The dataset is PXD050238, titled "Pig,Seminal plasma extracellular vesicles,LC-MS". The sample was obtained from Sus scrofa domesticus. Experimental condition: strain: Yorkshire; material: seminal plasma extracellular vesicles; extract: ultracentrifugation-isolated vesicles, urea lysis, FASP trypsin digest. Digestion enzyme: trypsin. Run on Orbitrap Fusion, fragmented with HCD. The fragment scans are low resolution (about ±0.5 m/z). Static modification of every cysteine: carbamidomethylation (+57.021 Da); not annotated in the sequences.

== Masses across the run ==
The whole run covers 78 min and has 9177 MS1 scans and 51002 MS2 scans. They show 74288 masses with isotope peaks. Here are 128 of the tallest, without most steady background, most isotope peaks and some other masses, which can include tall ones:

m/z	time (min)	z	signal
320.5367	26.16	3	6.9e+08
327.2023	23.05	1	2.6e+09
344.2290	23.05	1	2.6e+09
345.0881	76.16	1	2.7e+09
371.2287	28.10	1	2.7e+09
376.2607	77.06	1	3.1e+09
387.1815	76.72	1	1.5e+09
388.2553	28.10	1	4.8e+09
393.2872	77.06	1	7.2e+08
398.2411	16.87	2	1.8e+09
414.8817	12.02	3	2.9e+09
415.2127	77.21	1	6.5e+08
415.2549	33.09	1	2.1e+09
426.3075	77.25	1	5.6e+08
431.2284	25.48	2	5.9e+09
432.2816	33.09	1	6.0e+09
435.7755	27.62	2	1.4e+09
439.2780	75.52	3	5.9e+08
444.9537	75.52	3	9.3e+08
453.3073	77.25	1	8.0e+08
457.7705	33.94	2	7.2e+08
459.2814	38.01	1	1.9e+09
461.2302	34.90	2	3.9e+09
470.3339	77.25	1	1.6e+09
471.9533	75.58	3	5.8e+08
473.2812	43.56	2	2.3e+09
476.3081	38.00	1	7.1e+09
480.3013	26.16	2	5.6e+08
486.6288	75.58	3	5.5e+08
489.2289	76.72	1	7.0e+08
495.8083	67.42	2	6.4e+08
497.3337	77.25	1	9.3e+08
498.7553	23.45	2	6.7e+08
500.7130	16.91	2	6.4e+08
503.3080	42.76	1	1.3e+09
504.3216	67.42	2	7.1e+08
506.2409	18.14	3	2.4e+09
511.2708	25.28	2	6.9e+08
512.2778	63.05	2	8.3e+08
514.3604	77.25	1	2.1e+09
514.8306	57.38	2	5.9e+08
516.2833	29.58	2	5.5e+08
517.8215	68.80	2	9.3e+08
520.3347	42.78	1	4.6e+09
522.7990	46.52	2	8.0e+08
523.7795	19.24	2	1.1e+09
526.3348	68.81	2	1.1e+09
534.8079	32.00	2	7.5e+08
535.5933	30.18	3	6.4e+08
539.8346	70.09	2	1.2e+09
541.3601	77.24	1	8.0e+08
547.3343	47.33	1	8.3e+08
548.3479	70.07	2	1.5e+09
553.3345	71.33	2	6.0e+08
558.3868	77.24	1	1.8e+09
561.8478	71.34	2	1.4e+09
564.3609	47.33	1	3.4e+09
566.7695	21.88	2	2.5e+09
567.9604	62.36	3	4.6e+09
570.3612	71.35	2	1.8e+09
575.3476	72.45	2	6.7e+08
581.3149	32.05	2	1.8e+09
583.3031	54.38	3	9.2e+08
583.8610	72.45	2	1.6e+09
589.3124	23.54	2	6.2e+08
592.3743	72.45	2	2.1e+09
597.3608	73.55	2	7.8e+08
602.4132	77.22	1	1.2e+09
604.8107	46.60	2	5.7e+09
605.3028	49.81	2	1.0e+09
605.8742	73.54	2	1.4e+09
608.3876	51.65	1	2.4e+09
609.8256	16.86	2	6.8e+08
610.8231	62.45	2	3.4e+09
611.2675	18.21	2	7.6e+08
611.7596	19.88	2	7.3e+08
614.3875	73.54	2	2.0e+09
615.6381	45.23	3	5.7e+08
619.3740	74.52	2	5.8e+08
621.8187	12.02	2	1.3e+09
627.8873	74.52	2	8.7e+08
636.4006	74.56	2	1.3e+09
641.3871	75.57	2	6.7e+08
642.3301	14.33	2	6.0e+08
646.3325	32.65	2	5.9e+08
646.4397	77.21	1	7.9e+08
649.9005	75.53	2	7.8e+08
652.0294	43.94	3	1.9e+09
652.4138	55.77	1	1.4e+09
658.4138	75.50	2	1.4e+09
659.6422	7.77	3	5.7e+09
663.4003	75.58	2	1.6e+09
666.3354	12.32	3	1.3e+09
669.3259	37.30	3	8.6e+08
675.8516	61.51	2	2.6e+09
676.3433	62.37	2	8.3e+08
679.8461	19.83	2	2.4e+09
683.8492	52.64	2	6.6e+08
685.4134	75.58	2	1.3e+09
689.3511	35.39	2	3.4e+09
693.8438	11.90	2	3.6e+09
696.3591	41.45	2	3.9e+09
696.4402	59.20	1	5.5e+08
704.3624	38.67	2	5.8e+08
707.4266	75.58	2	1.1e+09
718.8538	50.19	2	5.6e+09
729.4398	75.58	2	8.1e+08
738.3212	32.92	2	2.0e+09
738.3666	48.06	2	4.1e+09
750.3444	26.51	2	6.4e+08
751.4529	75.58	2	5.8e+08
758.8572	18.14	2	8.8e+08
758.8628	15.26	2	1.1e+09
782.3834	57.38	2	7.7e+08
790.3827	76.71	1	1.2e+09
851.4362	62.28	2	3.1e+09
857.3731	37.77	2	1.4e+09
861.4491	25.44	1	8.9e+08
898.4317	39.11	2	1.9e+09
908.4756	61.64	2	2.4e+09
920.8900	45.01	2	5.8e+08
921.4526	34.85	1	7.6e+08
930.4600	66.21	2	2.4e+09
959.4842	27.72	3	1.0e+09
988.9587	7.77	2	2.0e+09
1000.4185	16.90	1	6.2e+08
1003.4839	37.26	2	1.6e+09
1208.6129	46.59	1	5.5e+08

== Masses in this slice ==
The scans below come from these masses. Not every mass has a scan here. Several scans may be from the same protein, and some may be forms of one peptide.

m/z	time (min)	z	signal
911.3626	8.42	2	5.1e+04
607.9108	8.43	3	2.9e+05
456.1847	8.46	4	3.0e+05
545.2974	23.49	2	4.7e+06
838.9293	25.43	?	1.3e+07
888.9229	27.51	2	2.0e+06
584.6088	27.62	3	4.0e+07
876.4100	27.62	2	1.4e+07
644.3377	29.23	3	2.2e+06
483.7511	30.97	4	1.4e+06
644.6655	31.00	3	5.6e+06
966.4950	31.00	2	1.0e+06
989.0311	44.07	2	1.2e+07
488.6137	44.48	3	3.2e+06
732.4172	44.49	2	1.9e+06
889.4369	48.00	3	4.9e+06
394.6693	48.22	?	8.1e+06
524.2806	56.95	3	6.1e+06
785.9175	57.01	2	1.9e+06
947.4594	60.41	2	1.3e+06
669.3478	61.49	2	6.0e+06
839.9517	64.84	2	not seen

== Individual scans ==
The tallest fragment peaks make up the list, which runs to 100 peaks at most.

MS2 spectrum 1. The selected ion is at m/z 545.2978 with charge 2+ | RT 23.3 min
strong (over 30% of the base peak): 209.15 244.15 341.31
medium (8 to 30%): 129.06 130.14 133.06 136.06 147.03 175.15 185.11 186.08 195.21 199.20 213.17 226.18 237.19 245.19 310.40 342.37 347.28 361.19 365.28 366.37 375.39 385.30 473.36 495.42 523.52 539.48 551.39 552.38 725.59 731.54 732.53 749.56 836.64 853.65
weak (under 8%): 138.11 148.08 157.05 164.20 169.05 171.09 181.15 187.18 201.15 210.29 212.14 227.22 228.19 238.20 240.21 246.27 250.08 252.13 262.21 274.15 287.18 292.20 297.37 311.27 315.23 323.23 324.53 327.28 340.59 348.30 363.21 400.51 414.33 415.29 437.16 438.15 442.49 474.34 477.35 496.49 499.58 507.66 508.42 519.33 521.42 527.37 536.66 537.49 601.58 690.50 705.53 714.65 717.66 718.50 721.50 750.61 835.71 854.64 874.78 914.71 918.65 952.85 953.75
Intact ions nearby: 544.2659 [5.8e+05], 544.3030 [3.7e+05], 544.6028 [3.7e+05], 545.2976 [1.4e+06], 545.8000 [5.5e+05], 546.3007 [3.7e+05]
Candidate peptides:
- HVQWPTPPK | secure
Assigned peaks:
a2+: 209.15
y2-H2O+: 226.18
b2+: 237.19
y2+: 244.15
y3+: 341.31
b3-H2O+: 347.28
b3+: 365.28
b6++: 375.39
y5-H2O+: 521.42
y5+: 539.48
b4+: 551.39
b4+ 13C: 552.38
a6+: 721.50
y6+: 725.59
b6+: 749.56
b6+ 13C: 750.61
y7+: 853.65
y7+ 13C: 854.64

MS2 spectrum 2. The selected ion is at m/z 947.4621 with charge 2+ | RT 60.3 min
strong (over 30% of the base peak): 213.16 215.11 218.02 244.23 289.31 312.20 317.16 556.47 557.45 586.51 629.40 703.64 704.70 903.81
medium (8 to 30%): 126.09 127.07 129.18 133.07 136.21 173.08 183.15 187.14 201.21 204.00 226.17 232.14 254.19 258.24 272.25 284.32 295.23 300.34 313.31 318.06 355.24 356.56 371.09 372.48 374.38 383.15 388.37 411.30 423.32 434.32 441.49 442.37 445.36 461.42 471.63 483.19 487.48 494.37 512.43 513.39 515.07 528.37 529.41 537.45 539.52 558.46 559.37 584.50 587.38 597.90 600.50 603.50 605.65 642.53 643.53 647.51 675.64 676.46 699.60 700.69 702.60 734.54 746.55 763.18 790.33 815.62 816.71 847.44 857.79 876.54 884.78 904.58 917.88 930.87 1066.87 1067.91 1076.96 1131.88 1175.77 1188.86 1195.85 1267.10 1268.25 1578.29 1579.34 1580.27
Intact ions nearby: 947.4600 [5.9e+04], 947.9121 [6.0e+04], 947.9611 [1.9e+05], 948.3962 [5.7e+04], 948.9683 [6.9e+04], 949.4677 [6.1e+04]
Candidate peptides:
- CGVPDVAEYSLFPSQPK | secure
Assigned peaks:
Imm-Y: 136.21
b2+: 218.02
y2+: 244.23
a3+: 289.31
b3+: 317.16
y3+: 372.48
y4-H2O+: 441.49
y4-NH3+: 442.37
b5+: 529.41
y5-NH3+: 539.52
y5+: 556.47
y5+ 13C: 557.45
a6+: 600.50
b7+: 699.60
y6+: 703.64
y7+: 816.71
y8+: 903.81
y9+: 1066.87
y10+: 1195.85

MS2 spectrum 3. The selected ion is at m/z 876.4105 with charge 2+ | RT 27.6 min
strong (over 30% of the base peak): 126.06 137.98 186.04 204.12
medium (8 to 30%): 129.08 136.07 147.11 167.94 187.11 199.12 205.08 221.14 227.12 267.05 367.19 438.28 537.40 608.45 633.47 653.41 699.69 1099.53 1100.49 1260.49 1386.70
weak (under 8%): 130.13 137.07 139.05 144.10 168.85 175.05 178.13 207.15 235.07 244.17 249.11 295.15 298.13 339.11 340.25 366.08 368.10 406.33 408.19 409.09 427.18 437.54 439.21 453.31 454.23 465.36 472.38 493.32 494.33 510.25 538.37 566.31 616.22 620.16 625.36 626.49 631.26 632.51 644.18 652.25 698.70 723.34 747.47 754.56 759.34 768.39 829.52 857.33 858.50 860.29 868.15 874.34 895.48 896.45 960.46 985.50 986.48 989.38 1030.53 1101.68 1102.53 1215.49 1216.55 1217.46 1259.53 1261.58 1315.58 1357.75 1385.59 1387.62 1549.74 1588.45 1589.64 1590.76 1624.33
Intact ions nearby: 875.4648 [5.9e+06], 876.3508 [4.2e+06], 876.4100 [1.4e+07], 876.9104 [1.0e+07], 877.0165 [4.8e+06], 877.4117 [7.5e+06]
Candidate peptides:
- LIEHCGFQDDVAYGK | secure
Assigned peaks:
y1-H2O+: 129.08
Imm-Y: 136.07
y1+: 147.11
y2-H2O+: 186.04
a2+: 199.12
y2+: 204.12
b2+: 227.12
y3+: 367.19
y3+ 13C: 368.10
y4+: 438.28
y4+ 13C: 439.21
a4+: 465.36
b4+: 493.32
y5+: 537.40
b10++: 608.45
a5+: 625.36
y6+: 652.25
b5+: 653.41
b7+: 857.33
b7+ 13C: 858.50
y8+: 895.48
b8+: 985.50
y10+: 1099.53
b9+: 1100.49
b9+ 13C: 1101.68
b10+: 1215.49
b10+ 13C: 1216.55
y11+: 1259.53
b12+: 1385.59

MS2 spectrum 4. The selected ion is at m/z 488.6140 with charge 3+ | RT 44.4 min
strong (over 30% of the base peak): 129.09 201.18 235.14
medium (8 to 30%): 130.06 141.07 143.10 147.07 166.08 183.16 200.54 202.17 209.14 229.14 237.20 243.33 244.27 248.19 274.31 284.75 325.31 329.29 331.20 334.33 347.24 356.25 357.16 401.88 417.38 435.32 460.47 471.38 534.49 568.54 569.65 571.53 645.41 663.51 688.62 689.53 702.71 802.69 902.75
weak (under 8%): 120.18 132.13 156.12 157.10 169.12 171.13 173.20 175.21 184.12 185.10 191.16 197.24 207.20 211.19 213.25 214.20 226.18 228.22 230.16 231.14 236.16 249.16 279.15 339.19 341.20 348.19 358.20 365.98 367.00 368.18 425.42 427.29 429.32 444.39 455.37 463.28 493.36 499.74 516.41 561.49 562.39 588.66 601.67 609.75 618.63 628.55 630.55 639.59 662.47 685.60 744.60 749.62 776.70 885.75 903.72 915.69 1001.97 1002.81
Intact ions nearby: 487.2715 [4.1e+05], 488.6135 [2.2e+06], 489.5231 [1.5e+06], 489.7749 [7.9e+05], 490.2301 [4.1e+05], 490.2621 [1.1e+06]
Candidate peptides:
- DLPHVTVNQLVTK | secure
Assigned peaks:
y1-H2O+: 129.09
y1+: 147.07
a2+: 201.18
b2-H2O+: 211.19
b2+: 229.14
y2+: 248.19
y3-H2O+: 329.29
y3+: 347.24
y4+: 460.47
b4+: 463.28
b5+: 562.39
b6-H2O+: 645.41
b6+: 663.51
y8+: 902.75
y8+ 13C: 903.72

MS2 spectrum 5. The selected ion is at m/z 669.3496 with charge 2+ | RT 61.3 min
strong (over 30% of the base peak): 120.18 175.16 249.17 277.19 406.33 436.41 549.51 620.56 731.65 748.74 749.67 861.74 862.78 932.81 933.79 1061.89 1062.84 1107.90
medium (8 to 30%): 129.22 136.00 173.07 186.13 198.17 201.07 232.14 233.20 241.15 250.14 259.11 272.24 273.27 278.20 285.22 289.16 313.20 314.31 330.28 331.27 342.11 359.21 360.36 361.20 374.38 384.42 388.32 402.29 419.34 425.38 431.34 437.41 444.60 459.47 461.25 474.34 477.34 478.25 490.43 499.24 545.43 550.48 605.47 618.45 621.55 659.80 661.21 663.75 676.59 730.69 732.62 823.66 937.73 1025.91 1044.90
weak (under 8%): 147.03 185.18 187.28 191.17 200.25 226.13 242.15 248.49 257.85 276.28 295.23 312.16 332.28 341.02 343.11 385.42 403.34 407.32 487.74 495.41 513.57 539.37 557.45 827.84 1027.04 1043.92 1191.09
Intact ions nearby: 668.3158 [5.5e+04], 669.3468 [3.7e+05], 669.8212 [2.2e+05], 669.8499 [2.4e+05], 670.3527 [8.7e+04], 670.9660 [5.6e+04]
Candidate peptides:
- FEEALQAIFNR | secure
Assigned peaks:
y1+: 175.16
a2+: 249.17
y2-NH3+: 272.24
b2+: 277.19
y2+: 289.16
b3-H2O+: 388.32
b3+: 406.33
b3+ 13C: 407.32
y3-NH3+: 419.34
y3+: 436.41
y3+ 13C: 437.41
b4-H2O+: 459.47
b4+: 477.34
b4+ 13C: 478.25
y4+: 549.51
y4+ 13C: 550.48
y5+: 620.56
y5+ 13C: 621.55
y6+: 748.74
y6+ 13C: 749.67
y7+: 861.74
y7+ 13C: 862.78
y8+: 932.81
y8+ 13C: 933.79
y9-H2O+: 1043.92
y9+: 1061.89
y9+ 13C: 1062.84

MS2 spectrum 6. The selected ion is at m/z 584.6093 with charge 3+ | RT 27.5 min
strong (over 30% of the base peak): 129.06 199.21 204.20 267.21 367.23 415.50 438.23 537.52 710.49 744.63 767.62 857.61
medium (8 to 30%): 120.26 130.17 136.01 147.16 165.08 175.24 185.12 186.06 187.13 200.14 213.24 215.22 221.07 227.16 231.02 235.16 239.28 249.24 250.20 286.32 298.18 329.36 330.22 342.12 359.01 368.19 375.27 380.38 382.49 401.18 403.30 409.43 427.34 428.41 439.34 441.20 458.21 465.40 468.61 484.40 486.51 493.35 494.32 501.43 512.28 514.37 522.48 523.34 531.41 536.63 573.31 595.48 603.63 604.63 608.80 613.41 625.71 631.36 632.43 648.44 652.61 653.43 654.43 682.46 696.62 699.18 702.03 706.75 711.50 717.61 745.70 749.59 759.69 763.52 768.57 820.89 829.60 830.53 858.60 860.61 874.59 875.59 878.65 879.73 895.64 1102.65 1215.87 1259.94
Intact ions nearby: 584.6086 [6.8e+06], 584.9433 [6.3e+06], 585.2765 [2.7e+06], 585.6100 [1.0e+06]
Same neutral mass as scan 3, at another charge and at about the same time. The peaks in common include scan 3's b7+, y1+, y2+, y3+, y4+, y5+, y6+ and y8+.
Candidate peptides:
- LIEHCGFQDDVAYGK | secure
Assigned peaks:
Imm-F: 120.26
y1+: 147.16
a2+: 199.21
y2+: 204.20
y3+: 367.23
y3+ 13C: 368.19
y4+: 438.23
y4+ 13C: 439.34
b4+ or b8++: 493.35
y5+: 537.52
y6+: 652.61
y12++: 699.18
b6+: 710.49
b6+ 13C: 711.50
y13++: 763.52
y7+: 767.62
y7+ 13C: 768.57
b7+: 857.61
b7+ 13C: 858.60
y8+: 895.64

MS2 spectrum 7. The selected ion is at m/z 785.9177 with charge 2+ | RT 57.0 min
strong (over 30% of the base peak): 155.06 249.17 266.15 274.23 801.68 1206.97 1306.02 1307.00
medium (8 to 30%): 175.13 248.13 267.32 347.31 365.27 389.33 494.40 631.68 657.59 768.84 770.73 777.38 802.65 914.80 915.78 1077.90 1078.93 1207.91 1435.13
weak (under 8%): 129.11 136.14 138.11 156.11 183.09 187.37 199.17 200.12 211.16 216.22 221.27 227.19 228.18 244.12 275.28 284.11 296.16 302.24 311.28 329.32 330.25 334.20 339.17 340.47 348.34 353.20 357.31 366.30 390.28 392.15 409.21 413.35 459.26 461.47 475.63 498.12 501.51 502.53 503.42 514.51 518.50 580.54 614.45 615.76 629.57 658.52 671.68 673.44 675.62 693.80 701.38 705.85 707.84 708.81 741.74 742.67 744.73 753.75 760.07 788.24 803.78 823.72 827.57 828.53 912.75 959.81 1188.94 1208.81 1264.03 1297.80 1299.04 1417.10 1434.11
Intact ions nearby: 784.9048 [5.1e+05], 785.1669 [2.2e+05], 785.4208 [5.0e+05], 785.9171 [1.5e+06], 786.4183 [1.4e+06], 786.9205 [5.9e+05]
Candidate peptides:
- HQVEYLGLLEN[Deamidated]VR | secure
Assigned peaks:
y1+: 175.13
b2-H2O+: 248.13
b2-NH3+: 249.17
b2+: 266.15
y2+: 274.23
b3-H2O+: 347.31
b3+: 365.27
b3+ 13C: 366.30
y3+: 389.33
y3+ 13C: 390.28
b4+: 494.40
y4-NH3+: 501.51
y4+: 518.50
y5-NH3+: 614.45
a5+: 629.57
y5+: 631.68
b5+: 657.59
b5+ 13C: 658.52
y6+: 744.73
b6+: 770.73
p-H2O++: 777.38
y7+: 801.68
y7+ 13C: 802.65
b7+: 827.57
b7+ 13C: 828.53
y8+: 914.80
y8+ 13C: 915.78
y9+: 1077.90
y9+ 13C: 1078.93
y10-H2O+: 1188.94
y10+: 1206.97
y10+ 13C: 1207.91
b11+: 1297.80
y11+: 1306.02
y11+ 13C: 1307.00
y12+: 1434.11

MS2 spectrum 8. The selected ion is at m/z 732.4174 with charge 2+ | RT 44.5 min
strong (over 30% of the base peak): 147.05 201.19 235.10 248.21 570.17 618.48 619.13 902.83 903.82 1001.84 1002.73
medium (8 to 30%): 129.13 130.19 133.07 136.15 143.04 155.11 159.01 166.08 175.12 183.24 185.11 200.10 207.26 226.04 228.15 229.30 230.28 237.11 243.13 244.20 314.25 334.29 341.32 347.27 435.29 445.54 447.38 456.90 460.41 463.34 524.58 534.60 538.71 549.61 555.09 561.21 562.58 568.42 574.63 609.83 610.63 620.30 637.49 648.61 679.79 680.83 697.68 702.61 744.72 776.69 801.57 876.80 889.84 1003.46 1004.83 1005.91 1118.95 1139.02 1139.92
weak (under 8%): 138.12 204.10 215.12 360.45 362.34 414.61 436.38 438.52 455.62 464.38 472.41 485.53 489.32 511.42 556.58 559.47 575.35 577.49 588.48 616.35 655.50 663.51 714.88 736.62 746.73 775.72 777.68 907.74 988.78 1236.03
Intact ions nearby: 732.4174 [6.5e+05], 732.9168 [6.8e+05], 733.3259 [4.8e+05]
The same neutral mass as scan 4, in a different charge state and at about the same time. Recurring here: scan 4's b4+, b5+, b6+, y1+, y2+, y3+, y4+ and y8+.
Candidate peptides:
- DLPHVTVNQLVTK | secure
Assigned peaks:
y1+: 147.05
a2+: 201.19
y2-H2O+: 230.28
y2+: 248.21
y3+: 347.27
a4+: 435.29
y4+: 460.41
b4+: 463.34
b4+ 13C: 464.38
b5+: 562.58
y10++: 570.17
y5+: 588.48
y11++: 618.48
b6+: 663.51
y6+: 702.61
y7+: 801.57
y8+: 902.83
y8+ 13C: 903.82
y9+: 1001.84
y9+ 13C: 1002.73
b9+: 1004.83
b9+ 13C: 1005.91
y11+: 1236.03

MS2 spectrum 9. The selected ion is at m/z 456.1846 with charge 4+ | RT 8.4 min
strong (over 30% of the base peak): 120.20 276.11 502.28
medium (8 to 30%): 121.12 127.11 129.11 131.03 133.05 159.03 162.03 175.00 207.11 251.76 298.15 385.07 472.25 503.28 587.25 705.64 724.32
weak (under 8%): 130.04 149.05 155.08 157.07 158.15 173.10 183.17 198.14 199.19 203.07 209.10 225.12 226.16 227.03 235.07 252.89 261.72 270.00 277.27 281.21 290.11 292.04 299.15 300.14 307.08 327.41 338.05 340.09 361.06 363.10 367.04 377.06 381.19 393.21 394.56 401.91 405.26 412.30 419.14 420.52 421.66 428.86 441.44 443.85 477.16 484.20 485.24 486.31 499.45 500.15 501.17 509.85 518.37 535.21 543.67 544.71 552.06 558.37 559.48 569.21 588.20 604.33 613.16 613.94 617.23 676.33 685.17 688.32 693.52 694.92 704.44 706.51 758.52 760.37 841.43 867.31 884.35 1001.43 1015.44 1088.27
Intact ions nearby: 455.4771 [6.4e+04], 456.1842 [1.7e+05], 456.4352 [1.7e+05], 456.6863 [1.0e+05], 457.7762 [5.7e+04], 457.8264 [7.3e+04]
Candidate peptides:
- FSAMCHSCHSDPETR | secure
Assigned peaks:
Imm-F: 120.20
y1+: 175.00
a2+: 207.11
b2+: 235.07
y4++: 251.76
y2+: 276.11
y3+: 405.26
y4+: 502.28
y4+ 13C: 503.28
y5+: 617.23
y7+: 841.43
y8+: 1001.43

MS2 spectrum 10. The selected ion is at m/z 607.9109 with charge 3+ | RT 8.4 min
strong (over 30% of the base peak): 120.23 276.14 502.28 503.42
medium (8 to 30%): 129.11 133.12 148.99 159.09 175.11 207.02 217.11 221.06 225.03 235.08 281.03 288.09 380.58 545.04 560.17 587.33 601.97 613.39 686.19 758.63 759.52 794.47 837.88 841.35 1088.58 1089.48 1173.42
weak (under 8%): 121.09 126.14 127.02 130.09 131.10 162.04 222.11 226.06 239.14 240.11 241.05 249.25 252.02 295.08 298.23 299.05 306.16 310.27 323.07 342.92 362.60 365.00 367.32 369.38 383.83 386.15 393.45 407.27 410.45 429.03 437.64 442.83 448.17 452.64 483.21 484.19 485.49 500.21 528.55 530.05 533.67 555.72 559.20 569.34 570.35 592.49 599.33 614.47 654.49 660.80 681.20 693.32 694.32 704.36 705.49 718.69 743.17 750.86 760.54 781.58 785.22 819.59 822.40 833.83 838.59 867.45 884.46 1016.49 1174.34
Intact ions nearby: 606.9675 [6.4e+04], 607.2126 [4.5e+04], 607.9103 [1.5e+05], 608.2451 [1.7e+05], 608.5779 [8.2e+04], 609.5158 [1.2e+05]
Same neutral mass as scan 9, in a different charge state and at about the same time. Recurring here: that scan's b2+, y1+, y2+, y4+ and y7+.
Candidate peptides:
- FSAMCHSCHSDPETR | secure
Assigned peaks:
Imm-F: 120.23
y1+: 175.11
a2+: 207.02
b2-H2O+: 217.11
b2+: 235.08
y2+: 276.14
b3-H2O+: 288.09
b3+: 306.16
y4+: 502.28
y4+ 13C: 503.42
y9++: 545.04
b9++: 560.17
p-H2O+++: 601.97
y10++: 613.39
b11++: 660.80
y11++: 693.32
y6+: 704.36
y12++: 758.63
y13++: 794.47
y14++: 837.88
y7+: 841.35
y9+: 1088.58
y9+ 13C: 1089.48

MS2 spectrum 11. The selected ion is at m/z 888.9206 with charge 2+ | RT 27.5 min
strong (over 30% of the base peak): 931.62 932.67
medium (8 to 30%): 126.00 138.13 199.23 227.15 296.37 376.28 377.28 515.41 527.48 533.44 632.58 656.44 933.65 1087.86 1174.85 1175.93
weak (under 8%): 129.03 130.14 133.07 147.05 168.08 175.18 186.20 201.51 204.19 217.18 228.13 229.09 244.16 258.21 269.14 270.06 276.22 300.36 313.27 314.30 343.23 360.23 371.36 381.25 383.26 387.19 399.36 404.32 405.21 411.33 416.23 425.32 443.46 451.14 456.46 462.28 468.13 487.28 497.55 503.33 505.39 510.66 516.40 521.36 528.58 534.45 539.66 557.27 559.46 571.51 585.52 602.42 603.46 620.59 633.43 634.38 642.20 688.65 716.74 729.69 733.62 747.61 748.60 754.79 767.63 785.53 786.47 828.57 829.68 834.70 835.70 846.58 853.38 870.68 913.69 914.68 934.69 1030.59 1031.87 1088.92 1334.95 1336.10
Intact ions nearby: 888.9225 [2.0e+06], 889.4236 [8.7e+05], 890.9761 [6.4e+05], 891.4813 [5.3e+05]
Candidate peptides:
- LLSECSGVPSDVQEEK | secure
Assigned peaks:
b3-H2O+: 296.37
b4+: 443.46
y4-H2O+: 515.41
y4+: 533.44
y4+ 13C: 534.45
b5-H2O+: 585.52
b5+: 603.46
y5+: 632.58
b8-H2O+: 828.57
y7+: 834.70
y7+ 13C: 835.70
b8+: 846.58
y8-H2O+: 913.69
y8+: 931.62
y8+ 13C: 932.67
y10+: 1087.86
y10+ 13C: 1088.92
y11+: 1174.85
y11+ 13C: 1175.93

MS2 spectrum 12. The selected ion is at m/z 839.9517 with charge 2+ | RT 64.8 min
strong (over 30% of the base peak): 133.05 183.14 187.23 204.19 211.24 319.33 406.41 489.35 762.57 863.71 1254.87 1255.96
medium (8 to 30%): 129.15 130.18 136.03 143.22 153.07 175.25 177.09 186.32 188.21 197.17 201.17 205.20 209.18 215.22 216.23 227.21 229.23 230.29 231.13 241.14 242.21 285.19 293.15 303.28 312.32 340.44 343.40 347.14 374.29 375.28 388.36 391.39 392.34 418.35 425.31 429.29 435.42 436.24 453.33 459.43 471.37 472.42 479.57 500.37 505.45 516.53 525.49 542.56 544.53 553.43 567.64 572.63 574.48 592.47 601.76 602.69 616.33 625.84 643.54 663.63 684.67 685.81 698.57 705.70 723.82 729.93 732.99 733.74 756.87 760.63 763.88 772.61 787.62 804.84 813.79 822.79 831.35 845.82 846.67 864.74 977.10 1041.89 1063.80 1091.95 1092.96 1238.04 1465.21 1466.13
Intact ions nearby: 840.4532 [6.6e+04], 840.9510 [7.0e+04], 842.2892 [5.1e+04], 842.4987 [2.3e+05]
Candidate peptides:
- TIPLYN[Deamidated]LTGLSVSN[Deamidated]GK | probable
Assigned peaks:
y2-H2O+: 186.32
a2+: 187.23
b2-H2O+: 197.17
y2+: 204.19
b2+: 215.22
b3+: 312.32
y3+: 319.33
y4-H2O+: 388.36
y4+: 406.41
b4+: 425.31
y5+: 505.45
y6-H2O+: 574.48
y6+: 592.47
y13++: 684.67
y7+: 705.70
y8+: 762.57
p-H2O++: 831.35
y9+: 863.71
y9+ 13C: 864.74
y12+: 1254.87
y12+ 13C: 1255.96

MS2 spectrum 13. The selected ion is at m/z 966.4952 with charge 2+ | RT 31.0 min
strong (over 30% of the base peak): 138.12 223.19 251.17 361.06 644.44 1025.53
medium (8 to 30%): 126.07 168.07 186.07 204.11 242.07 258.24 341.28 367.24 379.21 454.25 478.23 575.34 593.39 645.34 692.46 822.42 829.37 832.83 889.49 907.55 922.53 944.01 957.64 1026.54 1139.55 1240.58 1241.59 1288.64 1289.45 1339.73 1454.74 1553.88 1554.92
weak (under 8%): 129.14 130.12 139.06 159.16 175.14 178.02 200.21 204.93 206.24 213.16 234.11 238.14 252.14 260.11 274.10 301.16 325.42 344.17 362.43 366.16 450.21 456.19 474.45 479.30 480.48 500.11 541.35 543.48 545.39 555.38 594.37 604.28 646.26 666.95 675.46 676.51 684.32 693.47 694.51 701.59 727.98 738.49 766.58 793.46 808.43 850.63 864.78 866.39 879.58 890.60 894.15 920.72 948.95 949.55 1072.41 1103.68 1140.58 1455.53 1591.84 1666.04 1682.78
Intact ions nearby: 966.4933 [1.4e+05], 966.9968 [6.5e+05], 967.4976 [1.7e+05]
Candidate peptides:
- HLQVN[Deamidated]VTNPVQCSLHGK | secure
Assigned peaks:
y1-H2O+: 129.14
y1-NH3+: 130.12
y2-H2O+: 186.07
y2+: 204.11
a2+: 223.19
b2-NH3+: 234.11
b2+: 251.17
y3+: 341.28
b3+: 379.21
a4+: 450.21
y4+: 454.25
b4+: 478.23
b4+ 13C: 479.30
y5+: 541.35
b5-H2O+: 575.34
b5+: 593.39
b5+ 13C: 594.37
b6-NH3+: 675.46
y6-NH3+: 684.32
b6+: 692.46
b6+ 13C: 693.47
y13++: 727.98
b7+: 793.46
y7+: 829.37
b8-H2O+: 889.49
b8-H2O+ 13C: 890.60
b8+: 907.55
p-H2O++: 957.64
y9+: 1025.53
y9+ 13C: 1026.54
b10+: 1103.68
y10+: 1139.55
y10+ 13C: 1140.58
y11+: 1240.58
y11+ 13C: 1241.59
y12+: 1339.73
y13+: 1454.74
y14+: 1553.88
y14+ 13C: 1554.92
b14+: 1591.84

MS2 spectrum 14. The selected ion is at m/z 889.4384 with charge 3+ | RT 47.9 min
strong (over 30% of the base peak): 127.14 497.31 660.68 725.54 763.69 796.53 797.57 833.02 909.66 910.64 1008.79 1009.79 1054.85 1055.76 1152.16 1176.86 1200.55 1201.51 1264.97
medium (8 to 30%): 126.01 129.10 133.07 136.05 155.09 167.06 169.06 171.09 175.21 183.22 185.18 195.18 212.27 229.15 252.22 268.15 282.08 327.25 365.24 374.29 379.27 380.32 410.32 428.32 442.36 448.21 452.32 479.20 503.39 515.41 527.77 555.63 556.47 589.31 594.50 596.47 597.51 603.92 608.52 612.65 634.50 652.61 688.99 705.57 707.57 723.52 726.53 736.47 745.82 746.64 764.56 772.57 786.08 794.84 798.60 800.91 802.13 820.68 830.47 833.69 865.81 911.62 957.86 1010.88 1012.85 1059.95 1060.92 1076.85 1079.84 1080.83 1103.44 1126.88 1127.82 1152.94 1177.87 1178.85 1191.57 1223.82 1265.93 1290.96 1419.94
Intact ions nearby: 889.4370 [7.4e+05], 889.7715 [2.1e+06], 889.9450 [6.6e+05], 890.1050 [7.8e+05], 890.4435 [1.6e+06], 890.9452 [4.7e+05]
Candidate peptides:
- IGPPPSPSAADKEENPAVLAENCFR | secure
Assigned peaks:
y1+: 175.21
b4+: 365.24
y4+: 596.47
y4+ 13C: 597.51
b14++: 688.99
y5+: 725.54
y5+ 13C: 726.53
y6+: 796.53
y6+ 13C: 797.57
y23+++: 833.02
y7+: 909.66
y7+ 13C: 910.64
y8+: 1008.79
y8+ 13C: 1009.79
y19++: 1059.95
y9+: 1079.84
y9+ 13C: 1080.83
y20++: 1103.44
y10+: 1176.86
y10+ 13C: 1177.87
y22++: 1200.55
y11+: 1290.96
y12+: 1419.94

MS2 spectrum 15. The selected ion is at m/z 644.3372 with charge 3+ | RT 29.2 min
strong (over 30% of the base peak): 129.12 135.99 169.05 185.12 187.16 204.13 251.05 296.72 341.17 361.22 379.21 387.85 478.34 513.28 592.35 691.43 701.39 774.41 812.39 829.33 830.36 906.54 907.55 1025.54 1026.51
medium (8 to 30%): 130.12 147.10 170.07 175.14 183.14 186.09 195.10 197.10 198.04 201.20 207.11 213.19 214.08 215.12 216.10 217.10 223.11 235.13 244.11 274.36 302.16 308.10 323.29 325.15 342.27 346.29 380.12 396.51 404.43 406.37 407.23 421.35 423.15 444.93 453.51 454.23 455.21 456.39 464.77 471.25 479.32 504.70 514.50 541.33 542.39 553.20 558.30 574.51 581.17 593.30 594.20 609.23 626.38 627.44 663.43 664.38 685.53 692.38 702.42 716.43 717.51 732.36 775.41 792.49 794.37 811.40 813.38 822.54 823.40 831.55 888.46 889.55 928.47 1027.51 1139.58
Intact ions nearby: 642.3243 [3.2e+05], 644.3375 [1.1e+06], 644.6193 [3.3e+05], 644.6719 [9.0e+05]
Against scan 13, this peptide measures about 0.99 Da lighter. Recurring here: scan 13's b3+, b4+, y2+, y3+, y5+, y7+, y9+ and y10+.
Candidate peptides:
- HLQVNVTNPVQCSLHGK | secure
Assigned peaks:
y1-H2O+: 129.12
y1+: 147.10
y2+: 204.13
b2+: 251.05
b5++: 296.72
y3+: 341.17
b6++: 346.29
b3-H2O+: 361.22
b3+: 379.21
b3+ 13C: 380.12
b8-H2O++: 444.93
y4+ or b8++: 454.23
y8++: 464.77
b4+: 478.34
b4+ 13C: 479.32
y9++: 513.28
y5+: 541.33
b5+: 592.35
b5+ 13C: 593.30
a6+: 663.43
b6+: 691.43
b6+ 13C: 692.38
y6+: 701.39
y6+ 13C: 702.42
b7-H2O+: 774.41
b7+: 792.49
y7-H2O+: 811.40
y7+: 829.33
y7+ 13C: 830.36
b8-H2O+ or y16-H2O++: 888.46
b8+: 906.54
b8+ 13C: 907.55
y8+: 928.47
y9+: 1025.54
y9+ 13C: 1026.51
y10+: 1139.58

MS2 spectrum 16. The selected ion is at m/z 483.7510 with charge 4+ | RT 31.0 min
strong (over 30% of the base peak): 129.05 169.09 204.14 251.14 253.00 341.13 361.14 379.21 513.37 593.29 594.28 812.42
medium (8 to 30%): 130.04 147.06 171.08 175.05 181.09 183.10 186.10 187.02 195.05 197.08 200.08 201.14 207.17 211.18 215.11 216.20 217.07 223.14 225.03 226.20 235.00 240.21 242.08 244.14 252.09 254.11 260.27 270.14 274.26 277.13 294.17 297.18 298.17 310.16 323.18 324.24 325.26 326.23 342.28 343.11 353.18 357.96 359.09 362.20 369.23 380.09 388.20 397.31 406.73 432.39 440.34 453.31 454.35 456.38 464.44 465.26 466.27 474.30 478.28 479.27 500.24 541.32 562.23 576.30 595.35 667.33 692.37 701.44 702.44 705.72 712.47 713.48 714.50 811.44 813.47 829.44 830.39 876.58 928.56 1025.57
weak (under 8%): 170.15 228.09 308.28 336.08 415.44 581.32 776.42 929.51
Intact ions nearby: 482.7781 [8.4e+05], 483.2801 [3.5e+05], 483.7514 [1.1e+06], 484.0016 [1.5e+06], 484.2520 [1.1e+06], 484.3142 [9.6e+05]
Same neutral mass as scan 13, in a different charge state and at about the same time. Shared peaks include scan 13's b4+, b5+, b6+, y2+, y3+, y5+, y7+ and y9+.
Candidate peptides:
- HLQVN[Deamidated]VTNPVQCSLHGK | probable
- HLQ[Deamidated]VNVTNPVQCSLHGK | outside chance
Assigned peaks, taking the likeliest candidate:
y1-H2O+: 129.05
y1+: 147.06
y2-H2O+: 186.10
y2+: 204.14
a2+: 223.14
y4++: 228.09
b2+: 251.14
b5++: 297.18
y3-H2O+: 323.18
y3+: 341.13
b3-H2O+: 361.14
b3+: 379.21
b3+ 13C: 380.09
b7++: 397.31
y7++: 415.44
y4+ or b8++: 454.35
b4+: 478.28
y9++: 513.37
y5+: 541.32
b5-NH3+: 576.30
b5+: 593.29
b5+ 13C: 594.28
b6+: 692.37
y6+: 701.44
b7-NH3+: 776.42
y7-H2O+: 811.44
y7-NH3+: 812.42
y7-NH3+ 13C: 813.47
y7+: 829.44
y7+ 13C: 830.39
y8+: 928.56
y8+ 13C: 929.51
y9+: 1025.57

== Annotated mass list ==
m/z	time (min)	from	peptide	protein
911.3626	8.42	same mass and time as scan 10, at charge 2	FSAMCHSCHSDPETR	EFR3A
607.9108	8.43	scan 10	FSAMCHSCHSDPETR	EFR3A
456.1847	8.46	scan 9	FSAMCHSCHSDPETR	EFR3A
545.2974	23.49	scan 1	HVQWPTPPK	MYO1D
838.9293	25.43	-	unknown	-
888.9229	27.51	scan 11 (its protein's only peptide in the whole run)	LLSECSGVPSDVQEEK	DHFR (rests on one peptide)
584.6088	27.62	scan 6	LIEHCGFQDDVAYGK	MYO1D
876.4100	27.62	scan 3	LIEHCGFQDDVAYGK	MYO1D
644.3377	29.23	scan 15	HLQVNVTNPVQCSLHGK	MYO1D
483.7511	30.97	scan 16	HLQVN[Deamidated]VTNPVQCSLHGK (site uncertain)	MYO1D
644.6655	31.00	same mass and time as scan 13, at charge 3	HLQVN[Deamidated]VTNPVQCSLHGK	MYO1D
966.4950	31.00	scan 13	HLQVN[Deamidated]VTNPVQCSLHGK	MYO1D
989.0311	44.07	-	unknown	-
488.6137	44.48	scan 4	DLPHVTVNQLVTK	MMP7
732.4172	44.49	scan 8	DLPHVTVNQLVTK	MMP7
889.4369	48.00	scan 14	IGPPPSPSAADKEENPAVLAENCFR	EFR3A
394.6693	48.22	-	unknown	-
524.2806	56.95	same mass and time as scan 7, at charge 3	HQVEYLGLLEN[Deamidated]VR	MYO1D
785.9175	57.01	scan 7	HQVEYLGLLEN[Deamidated]VR	MYO1D
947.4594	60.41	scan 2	CGVPDVAEYSLFPSQPK	MMP7
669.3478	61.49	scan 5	FEEALQAIFNR	MYO1D
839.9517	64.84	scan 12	TIPLYN[Deamidated]LTGLSVSN[Deamidated]GK	MYO1D

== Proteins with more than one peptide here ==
- Scans 1, 3, 5, 6, 7, 12, 13, 15 and 16: 6 peptides of Unconventional myosin-Id (MYO1D, A0A0B8RTG1). These scans cover residues 608-620, 662-676, 759-767, 772-782, 898-913 and 959-975 of its 1006 residues.
- Scans 2, 4 and 8: 2 peptides of Matrix metallopeptidase 7 (MMP7, A0A8D1J3F4). These scans cover residues 87-103 and 119-131 of its 267 residues.
- Scans 9, 10 and 14: 2 peptides of Protein EFR3 homolog A (EFR3A, A0A8W4F9U9). These scans cover residues 147-161 and 215-239 of its 886 residues.